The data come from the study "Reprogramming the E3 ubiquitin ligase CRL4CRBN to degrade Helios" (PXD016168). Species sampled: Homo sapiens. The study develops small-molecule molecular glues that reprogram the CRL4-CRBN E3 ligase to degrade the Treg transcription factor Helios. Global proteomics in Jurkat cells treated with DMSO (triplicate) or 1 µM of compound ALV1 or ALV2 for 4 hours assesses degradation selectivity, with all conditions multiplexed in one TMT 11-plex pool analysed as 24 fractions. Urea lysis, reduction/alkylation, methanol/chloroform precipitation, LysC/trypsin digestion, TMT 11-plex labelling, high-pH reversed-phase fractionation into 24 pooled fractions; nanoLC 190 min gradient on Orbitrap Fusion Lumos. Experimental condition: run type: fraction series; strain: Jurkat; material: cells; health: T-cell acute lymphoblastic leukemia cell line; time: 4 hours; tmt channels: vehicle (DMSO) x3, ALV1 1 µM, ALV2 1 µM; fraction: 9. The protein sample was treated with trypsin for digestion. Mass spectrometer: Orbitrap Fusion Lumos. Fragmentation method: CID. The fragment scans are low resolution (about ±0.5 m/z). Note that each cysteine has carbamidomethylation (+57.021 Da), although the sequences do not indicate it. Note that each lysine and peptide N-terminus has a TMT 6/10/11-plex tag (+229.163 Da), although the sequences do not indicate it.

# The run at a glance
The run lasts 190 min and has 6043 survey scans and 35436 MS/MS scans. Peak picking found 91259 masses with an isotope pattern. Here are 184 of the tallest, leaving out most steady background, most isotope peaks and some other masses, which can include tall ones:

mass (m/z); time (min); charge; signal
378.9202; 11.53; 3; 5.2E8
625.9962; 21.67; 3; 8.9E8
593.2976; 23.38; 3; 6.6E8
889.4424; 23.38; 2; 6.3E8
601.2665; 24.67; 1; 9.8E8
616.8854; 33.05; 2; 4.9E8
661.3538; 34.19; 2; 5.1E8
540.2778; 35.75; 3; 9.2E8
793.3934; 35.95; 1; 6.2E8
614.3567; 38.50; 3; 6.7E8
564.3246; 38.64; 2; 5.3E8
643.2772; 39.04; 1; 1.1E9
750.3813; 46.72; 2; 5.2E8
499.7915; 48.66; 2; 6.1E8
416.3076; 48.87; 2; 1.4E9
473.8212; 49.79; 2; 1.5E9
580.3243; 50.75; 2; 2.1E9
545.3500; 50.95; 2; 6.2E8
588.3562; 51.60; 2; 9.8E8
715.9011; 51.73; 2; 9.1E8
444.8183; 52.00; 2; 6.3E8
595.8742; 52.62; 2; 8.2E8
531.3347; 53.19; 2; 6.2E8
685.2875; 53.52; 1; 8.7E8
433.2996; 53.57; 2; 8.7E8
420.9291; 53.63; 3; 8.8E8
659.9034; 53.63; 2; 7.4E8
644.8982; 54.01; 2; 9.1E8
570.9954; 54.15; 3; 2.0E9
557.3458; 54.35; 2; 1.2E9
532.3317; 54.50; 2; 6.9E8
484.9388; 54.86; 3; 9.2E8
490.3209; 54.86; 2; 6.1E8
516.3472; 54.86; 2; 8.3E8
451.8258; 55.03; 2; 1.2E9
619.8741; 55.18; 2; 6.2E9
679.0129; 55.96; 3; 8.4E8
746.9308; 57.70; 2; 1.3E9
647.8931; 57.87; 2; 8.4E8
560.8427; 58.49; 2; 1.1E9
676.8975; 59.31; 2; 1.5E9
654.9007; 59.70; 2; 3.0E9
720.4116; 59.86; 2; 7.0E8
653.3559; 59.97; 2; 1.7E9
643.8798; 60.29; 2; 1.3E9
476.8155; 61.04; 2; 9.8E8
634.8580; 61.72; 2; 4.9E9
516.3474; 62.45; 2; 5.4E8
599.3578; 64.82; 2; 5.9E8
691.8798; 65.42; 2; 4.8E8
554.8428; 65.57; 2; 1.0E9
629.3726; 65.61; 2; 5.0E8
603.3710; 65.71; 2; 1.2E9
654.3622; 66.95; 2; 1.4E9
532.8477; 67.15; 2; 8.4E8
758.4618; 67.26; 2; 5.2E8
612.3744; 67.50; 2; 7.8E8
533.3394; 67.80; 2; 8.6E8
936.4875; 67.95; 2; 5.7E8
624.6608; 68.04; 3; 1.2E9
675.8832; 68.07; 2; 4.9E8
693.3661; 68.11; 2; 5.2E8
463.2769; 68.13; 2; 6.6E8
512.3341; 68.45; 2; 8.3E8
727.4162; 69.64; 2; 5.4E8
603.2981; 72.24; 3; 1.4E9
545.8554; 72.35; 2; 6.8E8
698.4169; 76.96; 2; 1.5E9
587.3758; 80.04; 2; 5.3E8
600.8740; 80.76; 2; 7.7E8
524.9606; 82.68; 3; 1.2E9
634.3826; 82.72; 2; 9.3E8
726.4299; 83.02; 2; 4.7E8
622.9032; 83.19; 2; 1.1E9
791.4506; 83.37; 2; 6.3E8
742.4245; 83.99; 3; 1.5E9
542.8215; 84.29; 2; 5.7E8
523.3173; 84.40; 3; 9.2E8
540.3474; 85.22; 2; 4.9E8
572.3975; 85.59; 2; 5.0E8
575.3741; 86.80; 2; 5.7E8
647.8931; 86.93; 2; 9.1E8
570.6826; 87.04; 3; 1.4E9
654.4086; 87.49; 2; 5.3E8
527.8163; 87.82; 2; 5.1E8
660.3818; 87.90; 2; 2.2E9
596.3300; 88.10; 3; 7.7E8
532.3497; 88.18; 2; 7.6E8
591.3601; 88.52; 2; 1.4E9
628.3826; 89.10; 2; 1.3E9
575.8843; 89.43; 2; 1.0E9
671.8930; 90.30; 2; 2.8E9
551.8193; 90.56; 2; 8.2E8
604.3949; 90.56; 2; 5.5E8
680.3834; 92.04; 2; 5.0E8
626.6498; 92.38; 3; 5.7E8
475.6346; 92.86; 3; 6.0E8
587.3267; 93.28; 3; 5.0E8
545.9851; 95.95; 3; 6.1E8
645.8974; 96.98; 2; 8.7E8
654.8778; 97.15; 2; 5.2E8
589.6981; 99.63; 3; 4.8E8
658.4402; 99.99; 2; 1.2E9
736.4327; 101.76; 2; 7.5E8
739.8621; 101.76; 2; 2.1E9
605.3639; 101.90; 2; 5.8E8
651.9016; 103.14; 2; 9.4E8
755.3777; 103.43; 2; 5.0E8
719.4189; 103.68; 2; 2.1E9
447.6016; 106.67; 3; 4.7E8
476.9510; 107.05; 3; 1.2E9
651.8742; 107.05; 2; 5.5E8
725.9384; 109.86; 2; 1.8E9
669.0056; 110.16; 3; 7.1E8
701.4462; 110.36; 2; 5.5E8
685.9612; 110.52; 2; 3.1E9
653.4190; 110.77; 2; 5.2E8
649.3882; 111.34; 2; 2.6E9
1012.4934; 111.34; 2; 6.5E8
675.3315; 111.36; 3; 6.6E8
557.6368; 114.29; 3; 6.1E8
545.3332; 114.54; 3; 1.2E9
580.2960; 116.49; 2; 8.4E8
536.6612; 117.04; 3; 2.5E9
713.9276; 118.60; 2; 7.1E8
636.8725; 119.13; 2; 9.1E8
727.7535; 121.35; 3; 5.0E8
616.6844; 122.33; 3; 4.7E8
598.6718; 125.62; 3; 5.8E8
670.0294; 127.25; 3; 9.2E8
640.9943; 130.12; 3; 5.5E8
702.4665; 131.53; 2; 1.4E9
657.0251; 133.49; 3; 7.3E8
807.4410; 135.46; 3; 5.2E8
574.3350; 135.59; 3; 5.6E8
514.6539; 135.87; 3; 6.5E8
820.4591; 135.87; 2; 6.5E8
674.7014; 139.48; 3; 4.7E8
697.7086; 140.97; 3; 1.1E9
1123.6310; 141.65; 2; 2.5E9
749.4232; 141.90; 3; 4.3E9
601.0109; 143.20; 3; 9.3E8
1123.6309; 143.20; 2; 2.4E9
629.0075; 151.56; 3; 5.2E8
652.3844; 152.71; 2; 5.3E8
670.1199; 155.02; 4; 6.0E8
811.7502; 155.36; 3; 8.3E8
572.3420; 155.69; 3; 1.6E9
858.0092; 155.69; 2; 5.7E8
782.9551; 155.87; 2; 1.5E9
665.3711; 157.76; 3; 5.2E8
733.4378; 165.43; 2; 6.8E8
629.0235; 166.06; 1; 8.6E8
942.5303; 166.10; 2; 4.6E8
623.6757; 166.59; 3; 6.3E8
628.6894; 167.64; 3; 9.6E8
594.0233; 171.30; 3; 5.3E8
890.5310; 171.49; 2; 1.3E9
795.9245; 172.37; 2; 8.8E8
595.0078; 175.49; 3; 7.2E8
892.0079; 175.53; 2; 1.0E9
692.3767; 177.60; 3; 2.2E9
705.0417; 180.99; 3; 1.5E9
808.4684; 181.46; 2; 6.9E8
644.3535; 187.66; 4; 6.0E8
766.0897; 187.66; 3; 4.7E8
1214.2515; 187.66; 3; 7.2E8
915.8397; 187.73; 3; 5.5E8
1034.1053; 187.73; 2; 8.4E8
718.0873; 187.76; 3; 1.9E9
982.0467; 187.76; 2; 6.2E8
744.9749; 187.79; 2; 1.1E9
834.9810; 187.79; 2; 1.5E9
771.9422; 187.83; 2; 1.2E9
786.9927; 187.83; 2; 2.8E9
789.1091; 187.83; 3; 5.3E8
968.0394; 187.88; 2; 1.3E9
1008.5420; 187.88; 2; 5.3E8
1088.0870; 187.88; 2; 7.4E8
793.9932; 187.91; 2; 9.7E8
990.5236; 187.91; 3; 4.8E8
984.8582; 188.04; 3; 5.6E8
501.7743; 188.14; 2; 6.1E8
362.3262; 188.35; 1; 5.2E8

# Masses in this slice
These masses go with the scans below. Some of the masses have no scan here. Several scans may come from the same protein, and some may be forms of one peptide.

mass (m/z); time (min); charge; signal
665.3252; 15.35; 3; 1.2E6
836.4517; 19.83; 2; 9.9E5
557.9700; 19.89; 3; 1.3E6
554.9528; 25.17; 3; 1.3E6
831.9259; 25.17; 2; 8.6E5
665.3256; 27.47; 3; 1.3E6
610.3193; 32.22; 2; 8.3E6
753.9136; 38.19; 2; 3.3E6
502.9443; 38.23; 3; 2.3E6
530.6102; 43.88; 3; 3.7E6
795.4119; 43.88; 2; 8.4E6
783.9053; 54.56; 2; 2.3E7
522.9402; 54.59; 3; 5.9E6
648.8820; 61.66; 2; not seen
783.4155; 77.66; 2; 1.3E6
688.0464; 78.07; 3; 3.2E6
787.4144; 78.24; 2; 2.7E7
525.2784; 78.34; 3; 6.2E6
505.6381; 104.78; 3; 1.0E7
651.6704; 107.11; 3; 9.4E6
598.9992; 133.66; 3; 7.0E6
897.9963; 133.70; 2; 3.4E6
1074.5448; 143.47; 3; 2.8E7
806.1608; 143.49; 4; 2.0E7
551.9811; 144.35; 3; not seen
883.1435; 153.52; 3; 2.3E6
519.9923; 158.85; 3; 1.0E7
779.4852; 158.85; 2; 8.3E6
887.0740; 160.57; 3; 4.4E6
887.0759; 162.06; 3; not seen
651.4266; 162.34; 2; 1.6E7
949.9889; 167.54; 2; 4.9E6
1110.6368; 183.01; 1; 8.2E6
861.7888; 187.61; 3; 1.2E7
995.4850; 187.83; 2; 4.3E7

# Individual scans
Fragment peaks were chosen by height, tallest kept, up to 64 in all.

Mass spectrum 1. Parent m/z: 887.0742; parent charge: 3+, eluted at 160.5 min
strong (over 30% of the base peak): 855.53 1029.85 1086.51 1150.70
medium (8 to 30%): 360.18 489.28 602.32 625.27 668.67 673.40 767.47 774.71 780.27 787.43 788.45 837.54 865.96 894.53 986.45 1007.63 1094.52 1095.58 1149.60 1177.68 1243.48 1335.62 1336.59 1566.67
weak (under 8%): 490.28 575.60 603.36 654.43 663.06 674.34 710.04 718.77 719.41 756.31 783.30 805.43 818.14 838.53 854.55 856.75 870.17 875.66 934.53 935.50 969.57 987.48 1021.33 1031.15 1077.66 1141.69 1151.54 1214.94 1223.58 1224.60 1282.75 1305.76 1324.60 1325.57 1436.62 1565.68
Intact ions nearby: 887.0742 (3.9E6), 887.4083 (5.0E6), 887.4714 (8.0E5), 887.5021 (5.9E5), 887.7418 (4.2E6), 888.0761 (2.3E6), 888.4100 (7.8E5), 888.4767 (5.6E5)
Annotation:
mz,ion
1029.85,b15++
1150.70,b17++
489.28,y4+
1149.60,b8+
787.43,y7+
1335.62,b9+
1336.59,b9+ M+1
602.32,y5+
1094.52,y9+
837.54,y13++
986.45,b7+
673.40,y6+
360.18,y3+
788.45,y7+ M+1
625.27,b4-H2O+
1243.48,b19++
1095.58,y9+ M+1
756.31,y12++
490.28,y4+ M+1
934.53,y8+
1565.68,b11+
1324.60,y11+
663.06,y11++
1223.58,y10+
987.48,b7+ M+1
710.04,b10-H2O++
674.34,y6+ M+1
1141.69,b17-H2O++
1224.60,y10+ M+1
783.30,b11++
718.77,b10++
1436.62,b10+
Best match: VQADNNDYWTECFNALEQGR - confident
Protein: Mediator of RNA polymerase II transcription subunit 13-like (MED13L, Q71F56)

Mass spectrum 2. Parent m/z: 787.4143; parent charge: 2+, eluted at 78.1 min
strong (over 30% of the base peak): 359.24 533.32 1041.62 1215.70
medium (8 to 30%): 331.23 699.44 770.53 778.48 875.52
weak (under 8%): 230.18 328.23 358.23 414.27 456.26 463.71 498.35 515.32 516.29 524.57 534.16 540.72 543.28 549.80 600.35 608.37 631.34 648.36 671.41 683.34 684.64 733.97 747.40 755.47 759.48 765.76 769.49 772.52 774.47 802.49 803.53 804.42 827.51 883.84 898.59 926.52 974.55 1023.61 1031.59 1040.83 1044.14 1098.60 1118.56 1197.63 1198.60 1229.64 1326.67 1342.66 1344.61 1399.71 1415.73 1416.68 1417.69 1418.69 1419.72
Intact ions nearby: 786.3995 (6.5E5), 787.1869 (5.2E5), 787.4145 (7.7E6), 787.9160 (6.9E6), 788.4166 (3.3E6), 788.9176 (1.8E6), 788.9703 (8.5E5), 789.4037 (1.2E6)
Annotation:
mz,ion
1215.70,y13+
533.32,y5+
1041.62,b9+
359.24,b1+
331.23,a1+
770.53,b6+
699.44,b5+
875.52,y9+
778.48,prec-H2O++
804.42,y8+
1031.59,y11+
926.52,b8+
827.51,b7+
1229.64,b11+
600.35,b4+
1399.71,b13+
671.41,a5+
648.36,y6+
1098.60,b10+
1118.56,y12+
534.16,y5+ M+1
1197.63,y13-H2O+
608.37,y13++
1342.66,b12+
328.23,y3-NH3+
974.55,y10+
543.28,b3+
1023.61,b9-H2O+
Best match: EPSGVAGVDGMLGR - confident
Protein: ATP-dependent RNA helicase DDX54 (DDX54, Q8TDD1)

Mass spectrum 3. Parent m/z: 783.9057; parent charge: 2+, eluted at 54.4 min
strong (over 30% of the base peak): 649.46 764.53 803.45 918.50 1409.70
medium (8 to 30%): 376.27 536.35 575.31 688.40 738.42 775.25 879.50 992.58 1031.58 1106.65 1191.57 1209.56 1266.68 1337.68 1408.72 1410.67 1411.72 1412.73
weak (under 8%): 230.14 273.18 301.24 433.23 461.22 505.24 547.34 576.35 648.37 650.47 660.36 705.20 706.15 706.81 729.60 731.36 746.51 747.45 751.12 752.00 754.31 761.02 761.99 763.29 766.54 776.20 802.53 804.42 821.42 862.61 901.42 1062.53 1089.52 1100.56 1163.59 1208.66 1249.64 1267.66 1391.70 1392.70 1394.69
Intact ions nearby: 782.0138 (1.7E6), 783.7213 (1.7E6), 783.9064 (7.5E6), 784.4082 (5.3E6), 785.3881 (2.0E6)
Annotation:
mz,ion
918.50,b6+
649.46,y3+
764.53,y4+
803.45,b5+
775.25,prec-H2O++
536.35,y2+
1031.58,b7+
879.50,y5+
1266.68,y8+
1106.65,y7+
575.31,b3+
688.40,b4+
376.27,y1+
992.58,y6+
1191.57,b8+
301.24,b1+
461.22,b2+
660.36,a4+
1249.64,y8-NH3+
433.23,a2+
747.45,y4-NH3+
1089.52,y7-NH3+
273.18,a1+
547.34,a3+
804.42,b5+ M+1
650.47,y3+ M+1
1267.66,y8+ M+1
901.42,b6-NH3+
576.35,b3+ M+1
Best match: ACNLDDICK - confident
Protein: GDNF family receptor alpha-1 (GFRA1, P56159)

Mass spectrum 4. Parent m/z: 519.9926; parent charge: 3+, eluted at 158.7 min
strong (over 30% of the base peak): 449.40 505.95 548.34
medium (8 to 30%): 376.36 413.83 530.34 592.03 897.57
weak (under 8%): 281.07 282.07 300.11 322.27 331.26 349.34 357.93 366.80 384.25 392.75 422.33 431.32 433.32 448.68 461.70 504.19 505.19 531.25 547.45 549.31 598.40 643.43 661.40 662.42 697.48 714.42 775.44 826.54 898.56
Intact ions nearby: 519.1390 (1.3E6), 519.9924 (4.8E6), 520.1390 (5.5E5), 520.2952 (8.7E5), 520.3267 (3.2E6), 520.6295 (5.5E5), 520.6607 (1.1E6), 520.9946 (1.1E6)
Annotation:
mz,ion
505.95,b8++
449.40,b7++
548.34,y3+
413.83,b6++
530.34,y3-H2O+
897.57,b7+
592.03,b10++
376.36,y1+
643.43,y4-H2O+
661.40,y4+
549.31,y3+ M+1
826.54,b6+
357.93,y5-H2O++
898.56,b7+ M+1
366.80,y5++
662.42,y4+ M+1
531.25,y3-H2O+ M+1
Best match: EPVLSAAIATK - fairly confident
Protein: Choline/ethanolamine kinase (CHKB, Q9Y259)

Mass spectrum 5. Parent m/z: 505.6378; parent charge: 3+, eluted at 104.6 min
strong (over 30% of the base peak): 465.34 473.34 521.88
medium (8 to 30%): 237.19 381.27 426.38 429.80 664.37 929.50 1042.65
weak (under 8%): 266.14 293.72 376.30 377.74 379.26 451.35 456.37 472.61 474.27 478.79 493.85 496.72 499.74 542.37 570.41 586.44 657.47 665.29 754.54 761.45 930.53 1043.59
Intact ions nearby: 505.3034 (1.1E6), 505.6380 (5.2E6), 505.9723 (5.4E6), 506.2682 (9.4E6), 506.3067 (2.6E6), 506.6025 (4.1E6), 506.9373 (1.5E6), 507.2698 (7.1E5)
Annotation:
mz,ion
473.34,y2+
521.88,b8++
465.34,b7++
929.50,b7+
237.19,y2++
429.80,b6++
664.37,b4+
426.38,y6++
1042.65,b8+
381.27,b5++
474.27,y2+ M+1
376.30,y1+
586.44,y3+
930.53,b7+ M+1
293.72,y3++
754.54,y5+
499.74,prec-H2O+++
377.74,y5++
761.45,b5+
1043.59,b8+ M+1
665.29,b4+ M+1
657.47,y4+
Best match: TFDAPPALPK - confident
Protein: Securin (PTTG1, O95997)

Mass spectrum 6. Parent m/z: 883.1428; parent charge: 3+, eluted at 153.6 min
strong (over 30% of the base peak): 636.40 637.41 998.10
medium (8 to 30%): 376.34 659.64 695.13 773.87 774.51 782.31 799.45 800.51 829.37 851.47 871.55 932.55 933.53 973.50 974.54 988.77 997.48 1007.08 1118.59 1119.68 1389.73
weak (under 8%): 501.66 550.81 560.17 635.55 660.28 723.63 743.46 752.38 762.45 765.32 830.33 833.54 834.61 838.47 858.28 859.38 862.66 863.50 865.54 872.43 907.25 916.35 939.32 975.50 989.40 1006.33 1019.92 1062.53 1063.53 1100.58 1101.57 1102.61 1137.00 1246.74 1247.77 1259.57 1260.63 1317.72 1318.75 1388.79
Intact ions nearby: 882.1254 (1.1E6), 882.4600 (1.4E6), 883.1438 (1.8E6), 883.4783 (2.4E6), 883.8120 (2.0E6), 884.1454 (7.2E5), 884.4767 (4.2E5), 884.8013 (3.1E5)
Annotation:
mz,ion
636.40,y3+
637.41,y3+ M+1
932.55,b7+
659.64,b11++
933.53,b7+ M+1
799.45,y4+
695.13,b12++
1118.59,b9+
997.48,b18-H2O++
973.50,y6+
800.51,y4+ M+1
773.87,b14++
376.34,y1+
1119.68,b9+ M+1
833.54,b6+
1246.74,b10+
1247.77,b10+ M+1
1388.79,b12+
762.45,b5+
1317.72,b11+
834.61,b6+ M+1
1259.57,y9+
Best match: SNFIAAVSVQAAGTQSSYPYK - confident
Protein: Ribokinase (RBKS, Q9H477)

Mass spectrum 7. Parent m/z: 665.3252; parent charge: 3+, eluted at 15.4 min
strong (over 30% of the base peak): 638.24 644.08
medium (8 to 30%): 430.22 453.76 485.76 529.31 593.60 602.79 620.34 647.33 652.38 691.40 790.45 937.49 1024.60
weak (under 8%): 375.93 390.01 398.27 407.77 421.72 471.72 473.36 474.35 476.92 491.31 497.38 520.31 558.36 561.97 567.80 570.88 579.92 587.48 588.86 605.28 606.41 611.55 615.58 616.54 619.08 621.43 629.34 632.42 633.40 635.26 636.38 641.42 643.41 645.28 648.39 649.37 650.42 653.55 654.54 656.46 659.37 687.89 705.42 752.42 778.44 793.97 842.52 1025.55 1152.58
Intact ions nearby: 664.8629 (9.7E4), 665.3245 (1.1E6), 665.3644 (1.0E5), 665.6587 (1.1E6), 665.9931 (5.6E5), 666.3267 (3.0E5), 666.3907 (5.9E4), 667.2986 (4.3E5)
Annotation:
mz,ion
1024.60,y9+
485.76,b6++
691.40,y6+
652.38,b9++
529.31,b7++
790.45,y7+
937.49,y8+
430.22,b2+
602.79,b8++
620.34,y5+
705.42,b4+
491.31,y4+
842.52,b5+
752.42,b11++
421.72,b5++
1152.58,y10+
687.89,b10++
558.36,b3+
473.36,y4-H2O+
621.43,y5+ M+1
1025.55,y9+ M+1
474.35,y4-H2O+ M+1
Best match: AEQM(ox)HQSFVAETSQR - confident
Protein: Centromere protein F (CENPF, P49454)

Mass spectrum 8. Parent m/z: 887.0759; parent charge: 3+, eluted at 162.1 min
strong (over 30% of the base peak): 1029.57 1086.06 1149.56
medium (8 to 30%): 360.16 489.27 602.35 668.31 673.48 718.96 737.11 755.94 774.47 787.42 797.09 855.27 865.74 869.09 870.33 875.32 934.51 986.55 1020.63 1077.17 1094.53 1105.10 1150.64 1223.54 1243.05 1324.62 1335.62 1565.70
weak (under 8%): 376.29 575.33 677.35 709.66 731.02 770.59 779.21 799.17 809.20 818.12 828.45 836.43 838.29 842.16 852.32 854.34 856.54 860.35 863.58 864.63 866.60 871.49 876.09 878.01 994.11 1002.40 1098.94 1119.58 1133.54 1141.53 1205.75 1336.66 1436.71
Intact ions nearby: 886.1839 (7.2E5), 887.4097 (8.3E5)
Same precursor as scan 1, but 2 min later. The peaks in common include scan 1's y5+, y6+, y7+, y8+, y9+, y10+, y11+ and y12++.
Annotation:
mz,ion
1029.57,b15++
1149.56,b8+
1086.06,b16++
489.27,y4+
1335.62,b9+
787.42,y7+
774.47,b11-H2O++
1094.53,y9+
602.35,y5+
668.31,b9++
986.55,b7+
1077.17,b16-H2O++
1565.70,b11+
1324.62,y11+
755.94,y12++
934.51,y8+
718.96,b10++
360.16,y3+
673.48,y6+
1223.54,y10+
1243.05,b19++
1020.63,b15-H2O++
871.49,b6+
1141.53,b17-H2O++
863.58,b12++
1436.71,b10+
994.11,b14++
828.45,y13-H2O++
1336.66,b9+ M+1
Best match: VQADNNDYWTECFNALEQGR - confident
Protein: Mediator of RNA polymerase II transcription subunit 13-like (MED13L, Q71F56)

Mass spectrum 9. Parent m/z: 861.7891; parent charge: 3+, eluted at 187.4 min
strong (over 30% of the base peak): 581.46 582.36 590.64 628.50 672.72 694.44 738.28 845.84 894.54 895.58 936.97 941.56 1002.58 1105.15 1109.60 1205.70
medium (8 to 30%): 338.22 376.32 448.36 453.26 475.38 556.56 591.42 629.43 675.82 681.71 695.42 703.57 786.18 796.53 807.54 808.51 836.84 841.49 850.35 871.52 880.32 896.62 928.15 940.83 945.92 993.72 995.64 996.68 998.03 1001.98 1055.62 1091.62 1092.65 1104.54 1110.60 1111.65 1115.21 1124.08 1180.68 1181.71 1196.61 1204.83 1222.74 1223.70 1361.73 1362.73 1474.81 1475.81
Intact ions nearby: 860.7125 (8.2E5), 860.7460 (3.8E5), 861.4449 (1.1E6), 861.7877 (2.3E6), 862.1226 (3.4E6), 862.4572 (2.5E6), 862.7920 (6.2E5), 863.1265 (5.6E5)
Annotation:
mz,ion
845.84,b14++
581.46,y4+
672.72,b11-H2O++
738.28,b12++
694.44,y5+
895.58,b7+
582.36,y4+ M+1
1109.60,y9+
894.54,y7+
628.50,b4+
1110.60,y9+ M+1
807.54,y6+
338.22,y2+
1092.65,y9-NH3+
453.26,y3+
695.42,y5+ M+1
1001.98,b17++
556.56,b9++
1222.74,y10+
945.92,b16++
995.64,y8+
1091.62,y9-H2O+
1223.70,y10+ M+1
896.62,b7+ M+1
808.51,y6+ M+1
681.71,b11++
1474.81,b12+
1361.73,b11+
796.53,b6+
1180.68,b10-H2O+
996.68,y8+ M+1
629.43,b4+ M+1
1181.71,b10-H2O+ M+1
786.18,b13-H2O++
Best match: TPSLPAVDTSYINTSLIQDYR - confident
Protein: E3 SUMO-protein ligase PIAS1 (PIAS1, O75925)

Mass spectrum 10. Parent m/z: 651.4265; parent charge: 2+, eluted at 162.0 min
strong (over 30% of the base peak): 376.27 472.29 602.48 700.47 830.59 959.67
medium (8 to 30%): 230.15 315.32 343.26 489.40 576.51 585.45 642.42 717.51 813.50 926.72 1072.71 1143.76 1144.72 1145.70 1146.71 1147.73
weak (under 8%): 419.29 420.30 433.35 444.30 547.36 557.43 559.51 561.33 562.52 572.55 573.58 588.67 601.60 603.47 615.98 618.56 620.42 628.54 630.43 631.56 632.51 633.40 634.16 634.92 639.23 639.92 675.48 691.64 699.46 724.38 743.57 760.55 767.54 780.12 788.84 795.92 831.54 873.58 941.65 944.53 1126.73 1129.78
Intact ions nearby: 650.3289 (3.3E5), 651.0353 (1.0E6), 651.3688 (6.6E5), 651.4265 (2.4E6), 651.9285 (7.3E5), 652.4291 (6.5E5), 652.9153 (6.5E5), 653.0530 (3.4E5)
Annotation:
mz,ion
700.47,b4+
602.48,y3+
472.29,b2+
376.27,y1+
830.59,y5+
959.67,y6+
717.51,y4+
926.72,b6+
813.50,b5+
642.42,prec-H2O++
489.40,y2+
585.45,b3+
343.26,b1+
315.32,a1+
444.30,a2+
603.47,y3+ M+1
557.43,a3+
941.65,y6-H2O+
831.54,y5+ M+1
699.46,y4-H2O+
Best match: LEIDLLK - confident
Protein: Centromere protein F (CENPF, P49454) (or a close relative)

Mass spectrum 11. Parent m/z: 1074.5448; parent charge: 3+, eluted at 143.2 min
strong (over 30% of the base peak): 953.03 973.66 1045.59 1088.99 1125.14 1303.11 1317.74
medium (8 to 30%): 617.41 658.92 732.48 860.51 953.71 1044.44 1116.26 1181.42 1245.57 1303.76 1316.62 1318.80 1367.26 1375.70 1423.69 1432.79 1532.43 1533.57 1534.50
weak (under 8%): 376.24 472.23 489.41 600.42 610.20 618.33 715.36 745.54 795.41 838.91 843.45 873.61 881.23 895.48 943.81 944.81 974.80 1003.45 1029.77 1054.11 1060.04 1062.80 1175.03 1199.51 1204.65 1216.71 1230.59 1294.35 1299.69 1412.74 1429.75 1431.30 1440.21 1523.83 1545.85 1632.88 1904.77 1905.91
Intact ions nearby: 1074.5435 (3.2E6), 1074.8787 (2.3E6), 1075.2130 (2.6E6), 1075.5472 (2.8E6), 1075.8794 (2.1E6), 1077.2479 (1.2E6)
Annotation:
mz,ion
953.03,b14++
1125.14,b17++
1303.11,b20++
1317.74,y9+
973.66,y6+
1088.99,y16++
1045.59,b7+
617.41,y3+
658.92,b9++
1423.69,b22++
953.71,y14++
1367.26,b21++
732.48,y4+
1181.42,b18++
860.51,y5+
1432.79,y10+
1316.62,b9+
1318.80,y9+ M+1
1116.26,b17-H2O++
1245.57,b19++
1375.70,y21++
1003.45,b15++
838.91,b12++
1905.91,y14+
600.42,y3-NH3+
376.24,y1+
895.48,b13++
1429.75,b10+
1175.03,y18++
873.61,b5+
1431.30,y22-H2O++
843.45,y5-NH3+
795.41,b11++
489.41,y2+
1440.21,y22++
1216.71,y8+
472.23,b2+
745.54,b4+
974.80,y6+ M+1
1412.74,b10-NH3+
1545.85,y11+
1632.88,y12+
618.33,y3+ M+1
Best match: IECLQGDRDLCSLDTQDLQDQLK - confident
Protein: TRAF3-interacting JNK-activating modulator (TRAF3IP3, Q9Y228)

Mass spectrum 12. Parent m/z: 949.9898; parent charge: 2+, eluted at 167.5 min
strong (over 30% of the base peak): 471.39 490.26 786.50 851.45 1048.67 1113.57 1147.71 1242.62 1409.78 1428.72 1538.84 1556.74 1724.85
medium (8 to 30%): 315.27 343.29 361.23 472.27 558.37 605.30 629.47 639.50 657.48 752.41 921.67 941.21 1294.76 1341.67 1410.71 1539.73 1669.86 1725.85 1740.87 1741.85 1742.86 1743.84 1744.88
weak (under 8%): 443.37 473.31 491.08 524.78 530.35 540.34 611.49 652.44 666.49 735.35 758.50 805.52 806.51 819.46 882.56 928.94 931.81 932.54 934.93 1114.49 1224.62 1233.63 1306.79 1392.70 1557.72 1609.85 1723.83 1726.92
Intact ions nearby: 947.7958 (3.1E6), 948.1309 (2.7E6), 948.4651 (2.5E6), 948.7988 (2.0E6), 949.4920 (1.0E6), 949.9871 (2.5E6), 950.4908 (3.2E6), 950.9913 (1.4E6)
Annotation:
mz,ion
1409.78,b10+
786.50,b5+
1724.85,b13+
1048.67,b7+
490.26,y4+
1147.71,b8+
1428.72,y12+
1242.62,y10+
1113.57,y9+
1556.74,y13+
851.45,y7+
1538.84,b11+
471.39,b2+
657.48,b4+
558.37,b3+
1341.67,y11+
941.21,prec-H2O++
752.41,y6+
343.29,b1+
1294.76,b9+
921.67,a6+
639.50,b4-H2O+
629.47,a4+
361.23,y3+
315.27,a1+
605.30,y5+
1725.85,b13+ M+1
758.50,a5+
530.35,a3+
540.34,b3-H2O+
1557.72,y13+ M+1
1224.62,y10-H2O+
1609.85,b12+
1392.70,b10-NH3+
443.37,a2+
735.35,y6-NH3+
491.08,y4+ M+1
1114.49,y9+ M+1
Best match: LQSVEYVVFDEADR - confident
Protein: ATP-dependent RNA helicase DDX54 (DDX54, Q8TDD1)

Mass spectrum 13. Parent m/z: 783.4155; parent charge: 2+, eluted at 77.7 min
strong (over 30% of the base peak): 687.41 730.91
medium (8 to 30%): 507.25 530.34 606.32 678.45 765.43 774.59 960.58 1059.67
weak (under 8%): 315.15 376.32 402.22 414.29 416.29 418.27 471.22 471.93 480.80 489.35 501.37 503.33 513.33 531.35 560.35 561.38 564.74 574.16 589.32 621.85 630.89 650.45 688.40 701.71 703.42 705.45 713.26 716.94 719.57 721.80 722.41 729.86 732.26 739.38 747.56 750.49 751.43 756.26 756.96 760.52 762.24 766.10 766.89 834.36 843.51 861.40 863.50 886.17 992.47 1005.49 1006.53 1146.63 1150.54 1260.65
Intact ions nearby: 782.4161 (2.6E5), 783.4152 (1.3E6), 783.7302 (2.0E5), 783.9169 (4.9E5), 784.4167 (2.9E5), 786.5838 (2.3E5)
Annotation:
mz,ion
687.41,y7-H2O+
1059.67,b9+
960.58,b8+
774.59,prec-H2O++
606.32,y6+
507.25,y5+
861.40,b7+
1146.63,b10+
1150.54,y12+
703.42,b5+
705.45,y7+
992.47,y10+
1260.65,b11+
416.29,b2+
863.50,y9+
503.33,b3+
402.22,y4-H2O+
Best match: SVSAEGTVVSNLSS - confident
Protein: Intraflagellar transport protein 25 homolog (IFT25, Q9Y547)

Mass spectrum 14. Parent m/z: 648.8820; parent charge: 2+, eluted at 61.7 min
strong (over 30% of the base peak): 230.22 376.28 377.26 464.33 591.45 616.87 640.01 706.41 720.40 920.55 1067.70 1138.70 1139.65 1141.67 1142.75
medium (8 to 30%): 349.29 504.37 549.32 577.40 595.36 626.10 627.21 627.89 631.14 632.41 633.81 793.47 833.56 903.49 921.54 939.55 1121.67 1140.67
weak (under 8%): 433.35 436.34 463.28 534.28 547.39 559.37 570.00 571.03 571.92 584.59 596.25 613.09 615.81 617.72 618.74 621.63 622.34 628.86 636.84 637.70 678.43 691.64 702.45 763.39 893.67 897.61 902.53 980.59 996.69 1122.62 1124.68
Annotation:
mz,ion
640.01,prec-H2O++
920.55,y6+
591.45,y3+
706.41,b4+
376.28,y1+
720.40,y4+
464.33,b2+
577.40,b3+
921.54,b6+
833.56,y5+
349.29,a1+
504.37,y2+
793.47,b5+
549.32,a3+
903.49,b6-H2O+ or y6-NH3+
559.37,b3-H2O+
678.43,a4+
436.34,a2+
702.45,y4-H2O+
902.53,y6-H2O+
Best match: FSLESQK - confident
Protein: Centromere protein F (CENPF, P49454) (or a close relative)

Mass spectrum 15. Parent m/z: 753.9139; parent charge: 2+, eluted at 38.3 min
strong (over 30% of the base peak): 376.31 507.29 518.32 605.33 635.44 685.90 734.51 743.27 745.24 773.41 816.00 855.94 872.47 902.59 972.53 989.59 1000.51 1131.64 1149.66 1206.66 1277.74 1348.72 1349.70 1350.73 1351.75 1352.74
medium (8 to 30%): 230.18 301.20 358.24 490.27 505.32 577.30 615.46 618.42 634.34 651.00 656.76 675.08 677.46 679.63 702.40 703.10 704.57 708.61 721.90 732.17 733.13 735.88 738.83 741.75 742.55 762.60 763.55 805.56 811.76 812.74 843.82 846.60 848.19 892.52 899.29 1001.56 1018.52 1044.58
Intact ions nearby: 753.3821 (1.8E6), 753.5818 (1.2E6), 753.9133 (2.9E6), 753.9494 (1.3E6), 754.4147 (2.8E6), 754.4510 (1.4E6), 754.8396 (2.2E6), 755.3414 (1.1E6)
Annotation:
mz,ion
902.59,y6+
745.24,prec-H2O++
376.31,y1+
635.44,y3+
1149.66,y8+
605.33,b4+
872.47,b7+
1000.51,b8+
1206.66,y9+
1131.64,b9+
989.59,y7+
507.29,y2+
518.32,b3+
734.51,y4+
773.41,b6+
577.30,a4+
1001.56,b8+ M+1
702.40,b5+
358.24,b2+
618.42,y3-NH3+
490.27,a3+
301.20,b1+
805.56,y5+
Best match: AGCSPAVQMK - confident
Protein: E3 SUMO-protein ligase PIAS1 (PIAS1, O75925)

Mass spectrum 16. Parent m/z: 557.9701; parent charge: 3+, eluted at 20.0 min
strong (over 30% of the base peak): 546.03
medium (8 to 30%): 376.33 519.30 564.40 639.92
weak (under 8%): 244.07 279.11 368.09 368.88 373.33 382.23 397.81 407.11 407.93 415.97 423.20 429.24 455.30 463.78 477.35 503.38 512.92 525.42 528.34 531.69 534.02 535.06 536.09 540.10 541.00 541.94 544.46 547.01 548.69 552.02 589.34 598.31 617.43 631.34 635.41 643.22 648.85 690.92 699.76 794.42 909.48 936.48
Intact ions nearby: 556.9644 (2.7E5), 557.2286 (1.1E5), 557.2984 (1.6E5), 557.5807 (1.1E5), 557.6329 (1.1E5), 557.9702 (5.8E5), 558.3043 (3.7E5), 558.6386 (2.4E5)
Annotation:
mz,ion
546.03,b8-H2O++
639.92,b10-H2O++
376.33,y1+
519.30,b7++
564.40,y3+
631.34,b4+
598.31,b9++
477.35,y2+
552.02,prec-H2O+++
648.85,b10++
794.42,b5+
455.30,b6++
909.48,b6+
635.41,y4+
589.34,b9-H2O++
Best match: TTAQYDQASTK - confident
Protein: Centromere protein F (CENPF, P49454)

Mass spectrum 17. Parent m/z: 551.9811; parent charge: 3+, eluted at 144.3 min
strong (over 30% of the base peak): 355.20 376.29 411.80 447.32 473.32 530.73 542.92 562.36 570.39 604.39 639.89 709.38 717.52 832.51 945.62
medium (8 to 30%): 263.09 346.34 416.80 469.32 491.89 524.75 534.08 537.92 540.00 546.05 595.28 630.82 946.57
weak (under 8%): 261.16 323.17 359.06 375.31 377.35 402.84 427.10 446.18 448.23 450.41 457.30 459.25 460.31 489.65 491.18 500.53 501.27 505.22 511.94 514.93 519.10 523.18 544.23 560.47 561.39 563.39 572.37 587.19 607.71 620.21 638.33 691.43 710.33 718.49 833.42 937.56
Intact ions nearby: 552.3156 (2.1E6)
Annotation:
mz,ion
473.32,b6++
376.29,y1+
562.36,y3+
639.89,b9++
832.51,b5+
604.39,b8++
447.32,y2+
945.62,b6+
355.20,y4++
709.38,y4+
542.92,y7++
411.80,y5++
570.39,b3+
717.52,b4+
537.92,b7-H2O++
469.32,y6++
416.80,b5++
595.28,b8-H2O++
546.05,prec-H2O+++
946.57,b6+ M+1
630.82,b9-H2O++
833.42,b5+ M+1
563.39,y3+ M+1
377.35,y1+ M+1
691.43,y4-H2O+
718.49,b4+ M+1
457.30,b2+
710.33,y4+ M+1
937.56,y6+
448.23,y2+ M+1
Best match: VQIFDLM(ox)DAK - confident
Protein: Serine/threonine-protein kinase Nek7 (NEK7, Q8TDX7)

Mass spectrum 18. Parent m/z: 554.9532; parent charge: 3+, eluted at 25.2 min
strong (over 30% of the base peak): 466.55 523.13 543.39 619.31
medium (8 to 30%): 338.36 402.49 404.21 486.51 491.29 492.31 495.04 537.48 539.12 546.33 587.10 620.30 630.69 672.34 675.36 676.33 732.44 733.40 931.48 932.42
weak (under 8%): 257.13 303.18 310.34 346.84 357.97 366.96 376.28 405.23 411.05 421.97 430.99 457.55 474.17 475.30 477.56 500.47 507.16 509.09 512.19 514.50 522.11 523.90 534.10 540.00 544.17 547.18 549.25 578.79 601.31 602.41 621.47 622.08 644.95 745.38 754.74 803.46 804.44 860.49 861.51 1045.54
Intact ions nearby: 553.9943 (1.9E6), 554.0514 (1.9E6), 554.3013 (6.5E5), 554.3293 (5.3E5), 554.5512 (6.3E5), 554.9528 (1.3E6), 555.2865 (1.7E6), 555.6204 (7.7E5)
Annotation:
mz,ion
523.13,b7++
466.55,b6++
619.31,y5+
491.29,y4+
630.69,b9++
675.36,b4+
732.44,y6+
587.10,b8++
546.33,b3+
495.04,y8++
338.36,b4++
492.31,y4+ M+1
404.21,y3+
931.48,b6+
366.96,y6++
803.46,b5+
430.99,y7++
303.18,y2+
860.49,y7+
547.18,b3+ M+1
601.31,y5-H2O+
405.23,y3+ M+1
475.30,b2+
Best match: MNAEQQLQSTQR - confident
Protein: TRAF3-interacting JNK-activating modulator (TRAF3IP3, Q9Y228)

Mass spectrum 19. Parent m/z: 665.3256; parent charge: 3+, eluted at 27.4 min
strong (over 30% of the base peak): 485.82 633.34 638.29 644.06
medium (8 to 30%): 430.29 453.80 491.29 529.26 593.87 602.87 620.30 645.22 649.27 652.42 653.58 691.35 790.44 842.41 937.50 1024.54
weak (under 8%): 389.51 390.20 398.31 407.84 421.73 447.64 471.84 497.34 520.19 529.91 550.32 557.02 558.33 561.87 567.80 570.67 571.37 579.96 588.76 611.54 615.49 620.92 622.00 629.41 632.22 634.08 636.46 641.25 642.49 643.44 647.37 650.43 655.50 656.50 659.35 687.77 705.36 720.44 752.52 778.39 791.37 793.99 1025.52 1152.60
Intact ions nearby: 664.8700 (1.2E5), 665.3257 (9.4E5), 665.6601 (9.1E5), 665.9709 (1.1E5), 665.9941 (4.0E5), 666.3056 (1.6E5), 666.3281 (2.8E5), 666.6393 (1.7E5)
The same precursor as scan 7, but 12 min later. The peaks in common include that scan's b11++, y4+, y5+, y6+, y7+, y8+, y9+ and y10+.
Annotation:
mz,ion
485.82,b6++
1024.54,y9+
691.35,y6+
593.87,b8-H2O++
790.44,y7+
652.42,b9++
430.29,b2+
937.50,y8+
529.26,b7++
620.30,y5+
602.87,b8++
842.41,b5+
491.29,y4+
752.52,b11++
421.73,b5++
705.36,b4+
1152.60,y10+
558.33,b3+
1025.52,y9+ M+1
390.20,y3+
791.37,y7+ M+1
Best match: AEQM(ox)HQSFVAETSQR - confident
Protein: Centromere protein F (CENPF, P49454)

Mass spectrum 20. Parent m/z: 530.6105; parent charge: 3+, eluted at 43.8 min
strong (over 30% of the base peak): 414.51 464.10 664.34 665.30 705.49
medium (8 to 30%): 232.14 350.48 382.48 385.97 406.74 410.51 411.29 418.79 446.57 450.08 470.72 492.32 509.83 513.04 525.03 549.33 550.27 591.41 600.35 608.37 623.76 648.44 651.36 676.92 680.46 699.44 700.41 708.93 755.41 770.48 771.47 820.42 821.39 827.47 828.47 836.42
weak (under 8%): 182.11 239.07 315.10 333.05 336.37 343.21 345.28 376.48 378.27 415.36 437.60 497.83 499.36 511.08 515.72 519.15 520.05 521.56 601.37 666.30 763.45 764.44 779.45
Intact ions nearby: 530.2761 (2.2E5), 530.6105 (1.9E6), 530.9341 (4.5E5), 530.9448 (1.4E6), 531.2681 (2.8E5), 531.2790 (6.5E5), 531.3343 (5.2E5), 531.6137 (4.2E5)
Against scan 2, this peptide measures about 16.00 Da heavier. The peaks in common include that scan's b4+, b5+, b6+ and b7+. Shifted by that mass: that scan's y5+ to 549.33, y6+ to 664.34, y8+ to 820.42.
Annotation:
mz,ion
464.10,b8++
664.34,y6+
414.51,b7++
549.33,y5+
446.57,y9++
699.44,b5+
827.47,b7+
820.42,y8+
770.48,b6+
492.32,y4+
382.48,y7++
232.14,y2+
600.35,b4+
345.28,y3+
763.45,y7+
601.37,b4+ M+1
Best match: EPSGVAGVDGM(ox)LGR - confident
Protein: ATP-dependent RNA helicase DDX54 (DDX54, Q8TDD1)

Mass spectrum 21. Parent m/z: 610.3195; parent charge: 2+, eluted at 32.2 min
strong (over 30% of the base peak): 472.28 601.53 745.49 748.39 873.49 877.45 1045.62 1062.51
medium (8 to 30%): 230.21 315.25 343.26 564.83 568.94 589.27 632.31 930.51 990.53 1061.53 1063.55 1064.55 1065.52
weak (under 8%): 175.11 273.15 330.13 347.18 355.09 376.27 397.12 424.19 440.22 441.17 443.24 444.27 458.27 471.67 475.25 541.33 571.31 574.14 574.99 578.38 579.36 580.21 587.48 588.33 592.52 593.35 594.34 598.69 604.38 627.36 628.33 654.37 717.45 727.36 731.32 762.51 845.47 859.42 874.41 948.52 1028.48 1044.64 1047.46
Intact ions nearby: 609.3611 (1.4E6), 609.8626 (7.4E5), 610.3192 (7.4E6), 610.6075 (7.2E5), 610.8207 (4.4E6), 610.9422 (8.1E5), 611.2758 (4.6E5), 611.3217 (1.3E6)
Against scan 11, this peptide measures about 2001.99 Da lighter. Shared peaks include that scan's b2+, b4+, b5+ and b7+.
Annotation:
mz,ion
1045.62,b7+
877.45,y7+
873.49,b5+
601.53,prec-H2O++
748.39,y6+
472.28,b2+
745.49,b4+
632.31,b3+
343.26,b1+
315.25,a1+
930.51,b6+
175.11,y1+
330.13,y3-NH3+
588.33,y5+
717.45,a4+
475.25,y4+
859.42,y7-H2O+
347.18,y3+
845.47,a5+
444.27,a2+
571.31,y5-NH3+
458.27,y4-NH3+
273.15,y2-NH3+
1028.48,b7-NH3+
604.38,a3+
874.41,b5+ M+1
Best match: IECLQGDR - confident
Protein: TRAF3-interacting JNK-activating modulator (TRAF3IP3, Q9Y228)

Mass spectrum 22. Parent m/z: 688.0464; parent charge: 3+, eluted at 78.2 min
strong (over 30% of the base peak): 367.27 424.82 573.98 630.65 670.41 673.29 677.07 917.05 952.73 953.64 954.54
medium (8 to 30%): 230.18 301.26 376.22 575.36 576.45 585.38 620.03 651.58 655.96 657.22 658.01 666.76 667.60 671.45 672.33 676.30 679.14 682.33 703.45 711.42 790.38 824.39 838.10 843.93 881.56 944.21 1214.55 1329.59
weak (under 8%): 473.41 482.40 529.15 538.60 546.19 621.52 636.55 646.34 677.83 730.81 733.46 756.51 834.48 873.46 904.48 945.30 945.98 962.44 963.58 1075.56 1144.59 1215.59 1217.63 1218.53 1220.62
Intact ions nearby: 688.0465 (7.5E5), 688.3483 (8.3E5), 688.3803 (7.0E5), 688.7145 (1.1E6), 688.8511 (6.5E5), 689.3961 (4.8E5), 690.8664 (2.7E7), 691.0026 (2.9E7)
Annotation:
mz,ion
367.27,y2++
424.82,y3++
1329.59,b9+
676.30,y7++
1214.55,b8+
881.56,y10++
376.22,y1+
620.03,y6++
682.33,prec-H2O+++
843.93,b10++
711.42,b4+
824.39,b5+
838.10,y9++
301.26,b1+
482.40,y4++
963.58,y4+
733.46,y2+
1220.62,y6-H2O+
756.51,y8++
546.19,y5++
1215.59,b8+ M+1
Best match: ASYCIFQDDKK - confident
Protein: Histone-lysine N-methyltransferase 2B (KMT2B, Q9UMN6)

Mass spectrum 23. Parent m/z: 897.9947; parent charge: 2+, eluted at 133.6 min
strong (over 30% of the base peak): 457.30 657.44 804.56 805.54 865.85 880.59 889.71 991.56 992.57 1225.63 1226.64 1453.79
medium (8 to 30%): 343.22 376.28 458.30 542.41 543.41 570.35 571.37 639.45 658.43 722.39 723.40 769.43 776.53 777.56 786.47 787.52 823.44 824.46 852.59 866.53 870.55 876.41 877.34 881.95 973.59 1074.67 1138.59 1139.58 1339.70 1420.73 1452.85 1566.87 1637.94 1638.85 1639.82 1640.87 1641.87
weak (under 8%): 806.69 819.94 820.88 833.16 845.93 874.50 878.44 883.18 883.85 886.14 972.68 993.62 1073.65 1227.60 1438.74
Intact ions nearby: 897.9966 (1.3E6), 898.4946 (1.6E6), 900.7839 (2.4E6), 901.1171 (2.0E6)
Annotation:
mz,ion
991.56,y7+
804.56,b5+
657.44,b4+
457.30,b2+
1225.63,y9+
787.52,b5-NH3+
570.35,b3+
542.41,a3+
786.47,b5-H2O+
658.43,b4+ M+1
722.39,y4+
876.41,y6-H2O+
1138.59,y8+
776.53,a5+
343.22,b1+
571.37,b3+ M+1
823.44,y5+
639.45,b4-H2O+
376.28,y1+
723.40,y4+ M+1
1452.85,y11+
973.59,y7-H2O+
1073.65,b8+
972.68,b7+
Best match: LNISFPATGCQ(deam)K - confident
Protein: Small ribosomal subunit protein eS6 (RPS6, P62753)

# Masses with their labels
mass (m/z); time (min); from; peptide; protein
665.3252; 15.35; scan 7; AEQM(ox)HQSFVAETSQR; CENPF
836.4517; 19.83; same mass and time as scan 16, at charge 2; TTAQYDQASTK; CENPF
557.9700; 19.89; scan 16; TTAQYDQASTK; CENPF
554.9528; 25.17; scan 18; MNAEQQLQSTQR; TRAF3IP3
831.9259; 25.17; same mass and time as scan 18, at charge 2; MNAEQQLQSTQR; TRAF3IP3
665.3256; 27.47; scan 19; AEQM(ox)HQSFVAETSQR; CENPF
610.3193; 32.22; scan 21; IECLQGDR; TRAF3IP3
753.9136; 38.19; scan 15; AGCSPAVQMK; PIAS1
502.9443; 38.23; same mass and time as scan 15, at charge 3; AGCSPAVQMK; PIAS1
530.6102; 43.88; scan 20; EPSGVAGVDGM(ox)LGR; DDX54
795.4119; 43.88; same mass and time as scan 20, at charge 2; EPSGVAGVDGM(ox)LGR; DDX54
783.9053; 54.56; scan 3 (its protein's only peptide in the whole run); ACNLDDICK; GFRA1 (rests on one peptide)
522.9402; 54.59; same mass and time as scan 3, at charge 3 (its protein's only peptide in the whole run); ACNLDDICK; GFRA1 (rests on one peptide)
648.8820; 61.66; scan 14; FSLESQK; CENPF (or a close relative)
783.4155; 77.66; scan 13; SVSAEGTVVSNLSS; IFT25
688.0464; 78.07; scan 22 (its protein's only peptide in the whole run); ASYCIFQDDKK; KMT2B (rests on one peptide)
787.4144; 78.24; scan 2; EPSGVAGVDGMLGR; DDX54
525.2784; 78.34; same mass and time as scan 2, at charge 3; EPSGVAGVDGMLGR; DDX54
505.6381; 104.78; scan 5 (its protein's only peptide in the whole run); TFDAPPALPK; PTTG1 (rests on one peptide)
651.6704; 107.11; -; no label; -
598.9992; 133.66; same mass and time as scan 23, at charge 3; LNISFPATGCQ(deam)K; RPS6
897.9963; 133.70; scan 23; LNISFPATGCQ(deam)K; RPS6
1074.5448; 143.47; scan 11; IECLQGDRDLCSLDTQDLQDQLK; TRAF3IP3
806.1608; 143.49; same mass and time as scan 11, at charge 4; IECLQGDRDLCSLDTQDLQDQLK; TRAF3IP3
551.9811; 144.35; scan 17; VQIFDLM(ox)DAK; NEK7
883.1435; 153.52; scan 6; SNFIAAVSVQAAGTQSSYPYK; RBKS
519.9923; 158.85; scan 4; EPVLSAAIATK; CHKB
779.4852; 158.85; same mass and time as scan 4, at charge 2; EPVLSAAIATK; CHKB
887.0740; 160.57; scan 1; VQADNNDYWTECFNALEQGR; MED13L
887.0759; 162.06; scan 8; VQADNNDYWTECFNALEQGR; MED13L
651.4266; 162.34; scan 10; LEIDLLK; CENPF (or a close relative)
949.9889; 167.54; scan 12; LQSVEYVVFDEADR; DDX54
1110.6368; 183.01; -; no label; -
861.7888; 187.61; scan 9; TPSLPAVDTSYINTSLIQDYR; PIAS1
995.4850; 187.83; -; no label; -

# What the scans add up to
- Scans 2, 12 and 20: 2 peptides of ATP-dependent RNA helicase DDX54 (DDX54, Q8TDD1). These scans cover residues 238-251 and 469-482 of its 881 residues.
- Scans 7, 10, 14, 16 and 19: 4 peptides of Centromere protein F (CENPF, P49454). These scans cover residues 346-356, 837-843, 870-884 and 2744-2750 of its 3114 residues. 2 of the peptides could also come from a close relative.
- Scans 9 and 15: 2 peptides of E3 SUMO-protein ligase PIAS1 (PIAS1, O75925). These scans cover residues 47-56 and 508-528 of its 651 residues.
- Scans 11, 18 and 21: 3 peptides of TRAF3-interacting JNK-activating modulator (TRAF3IP3, Q9Y228). These scans cover residues 295-306 and 378-400 of its 551 residues.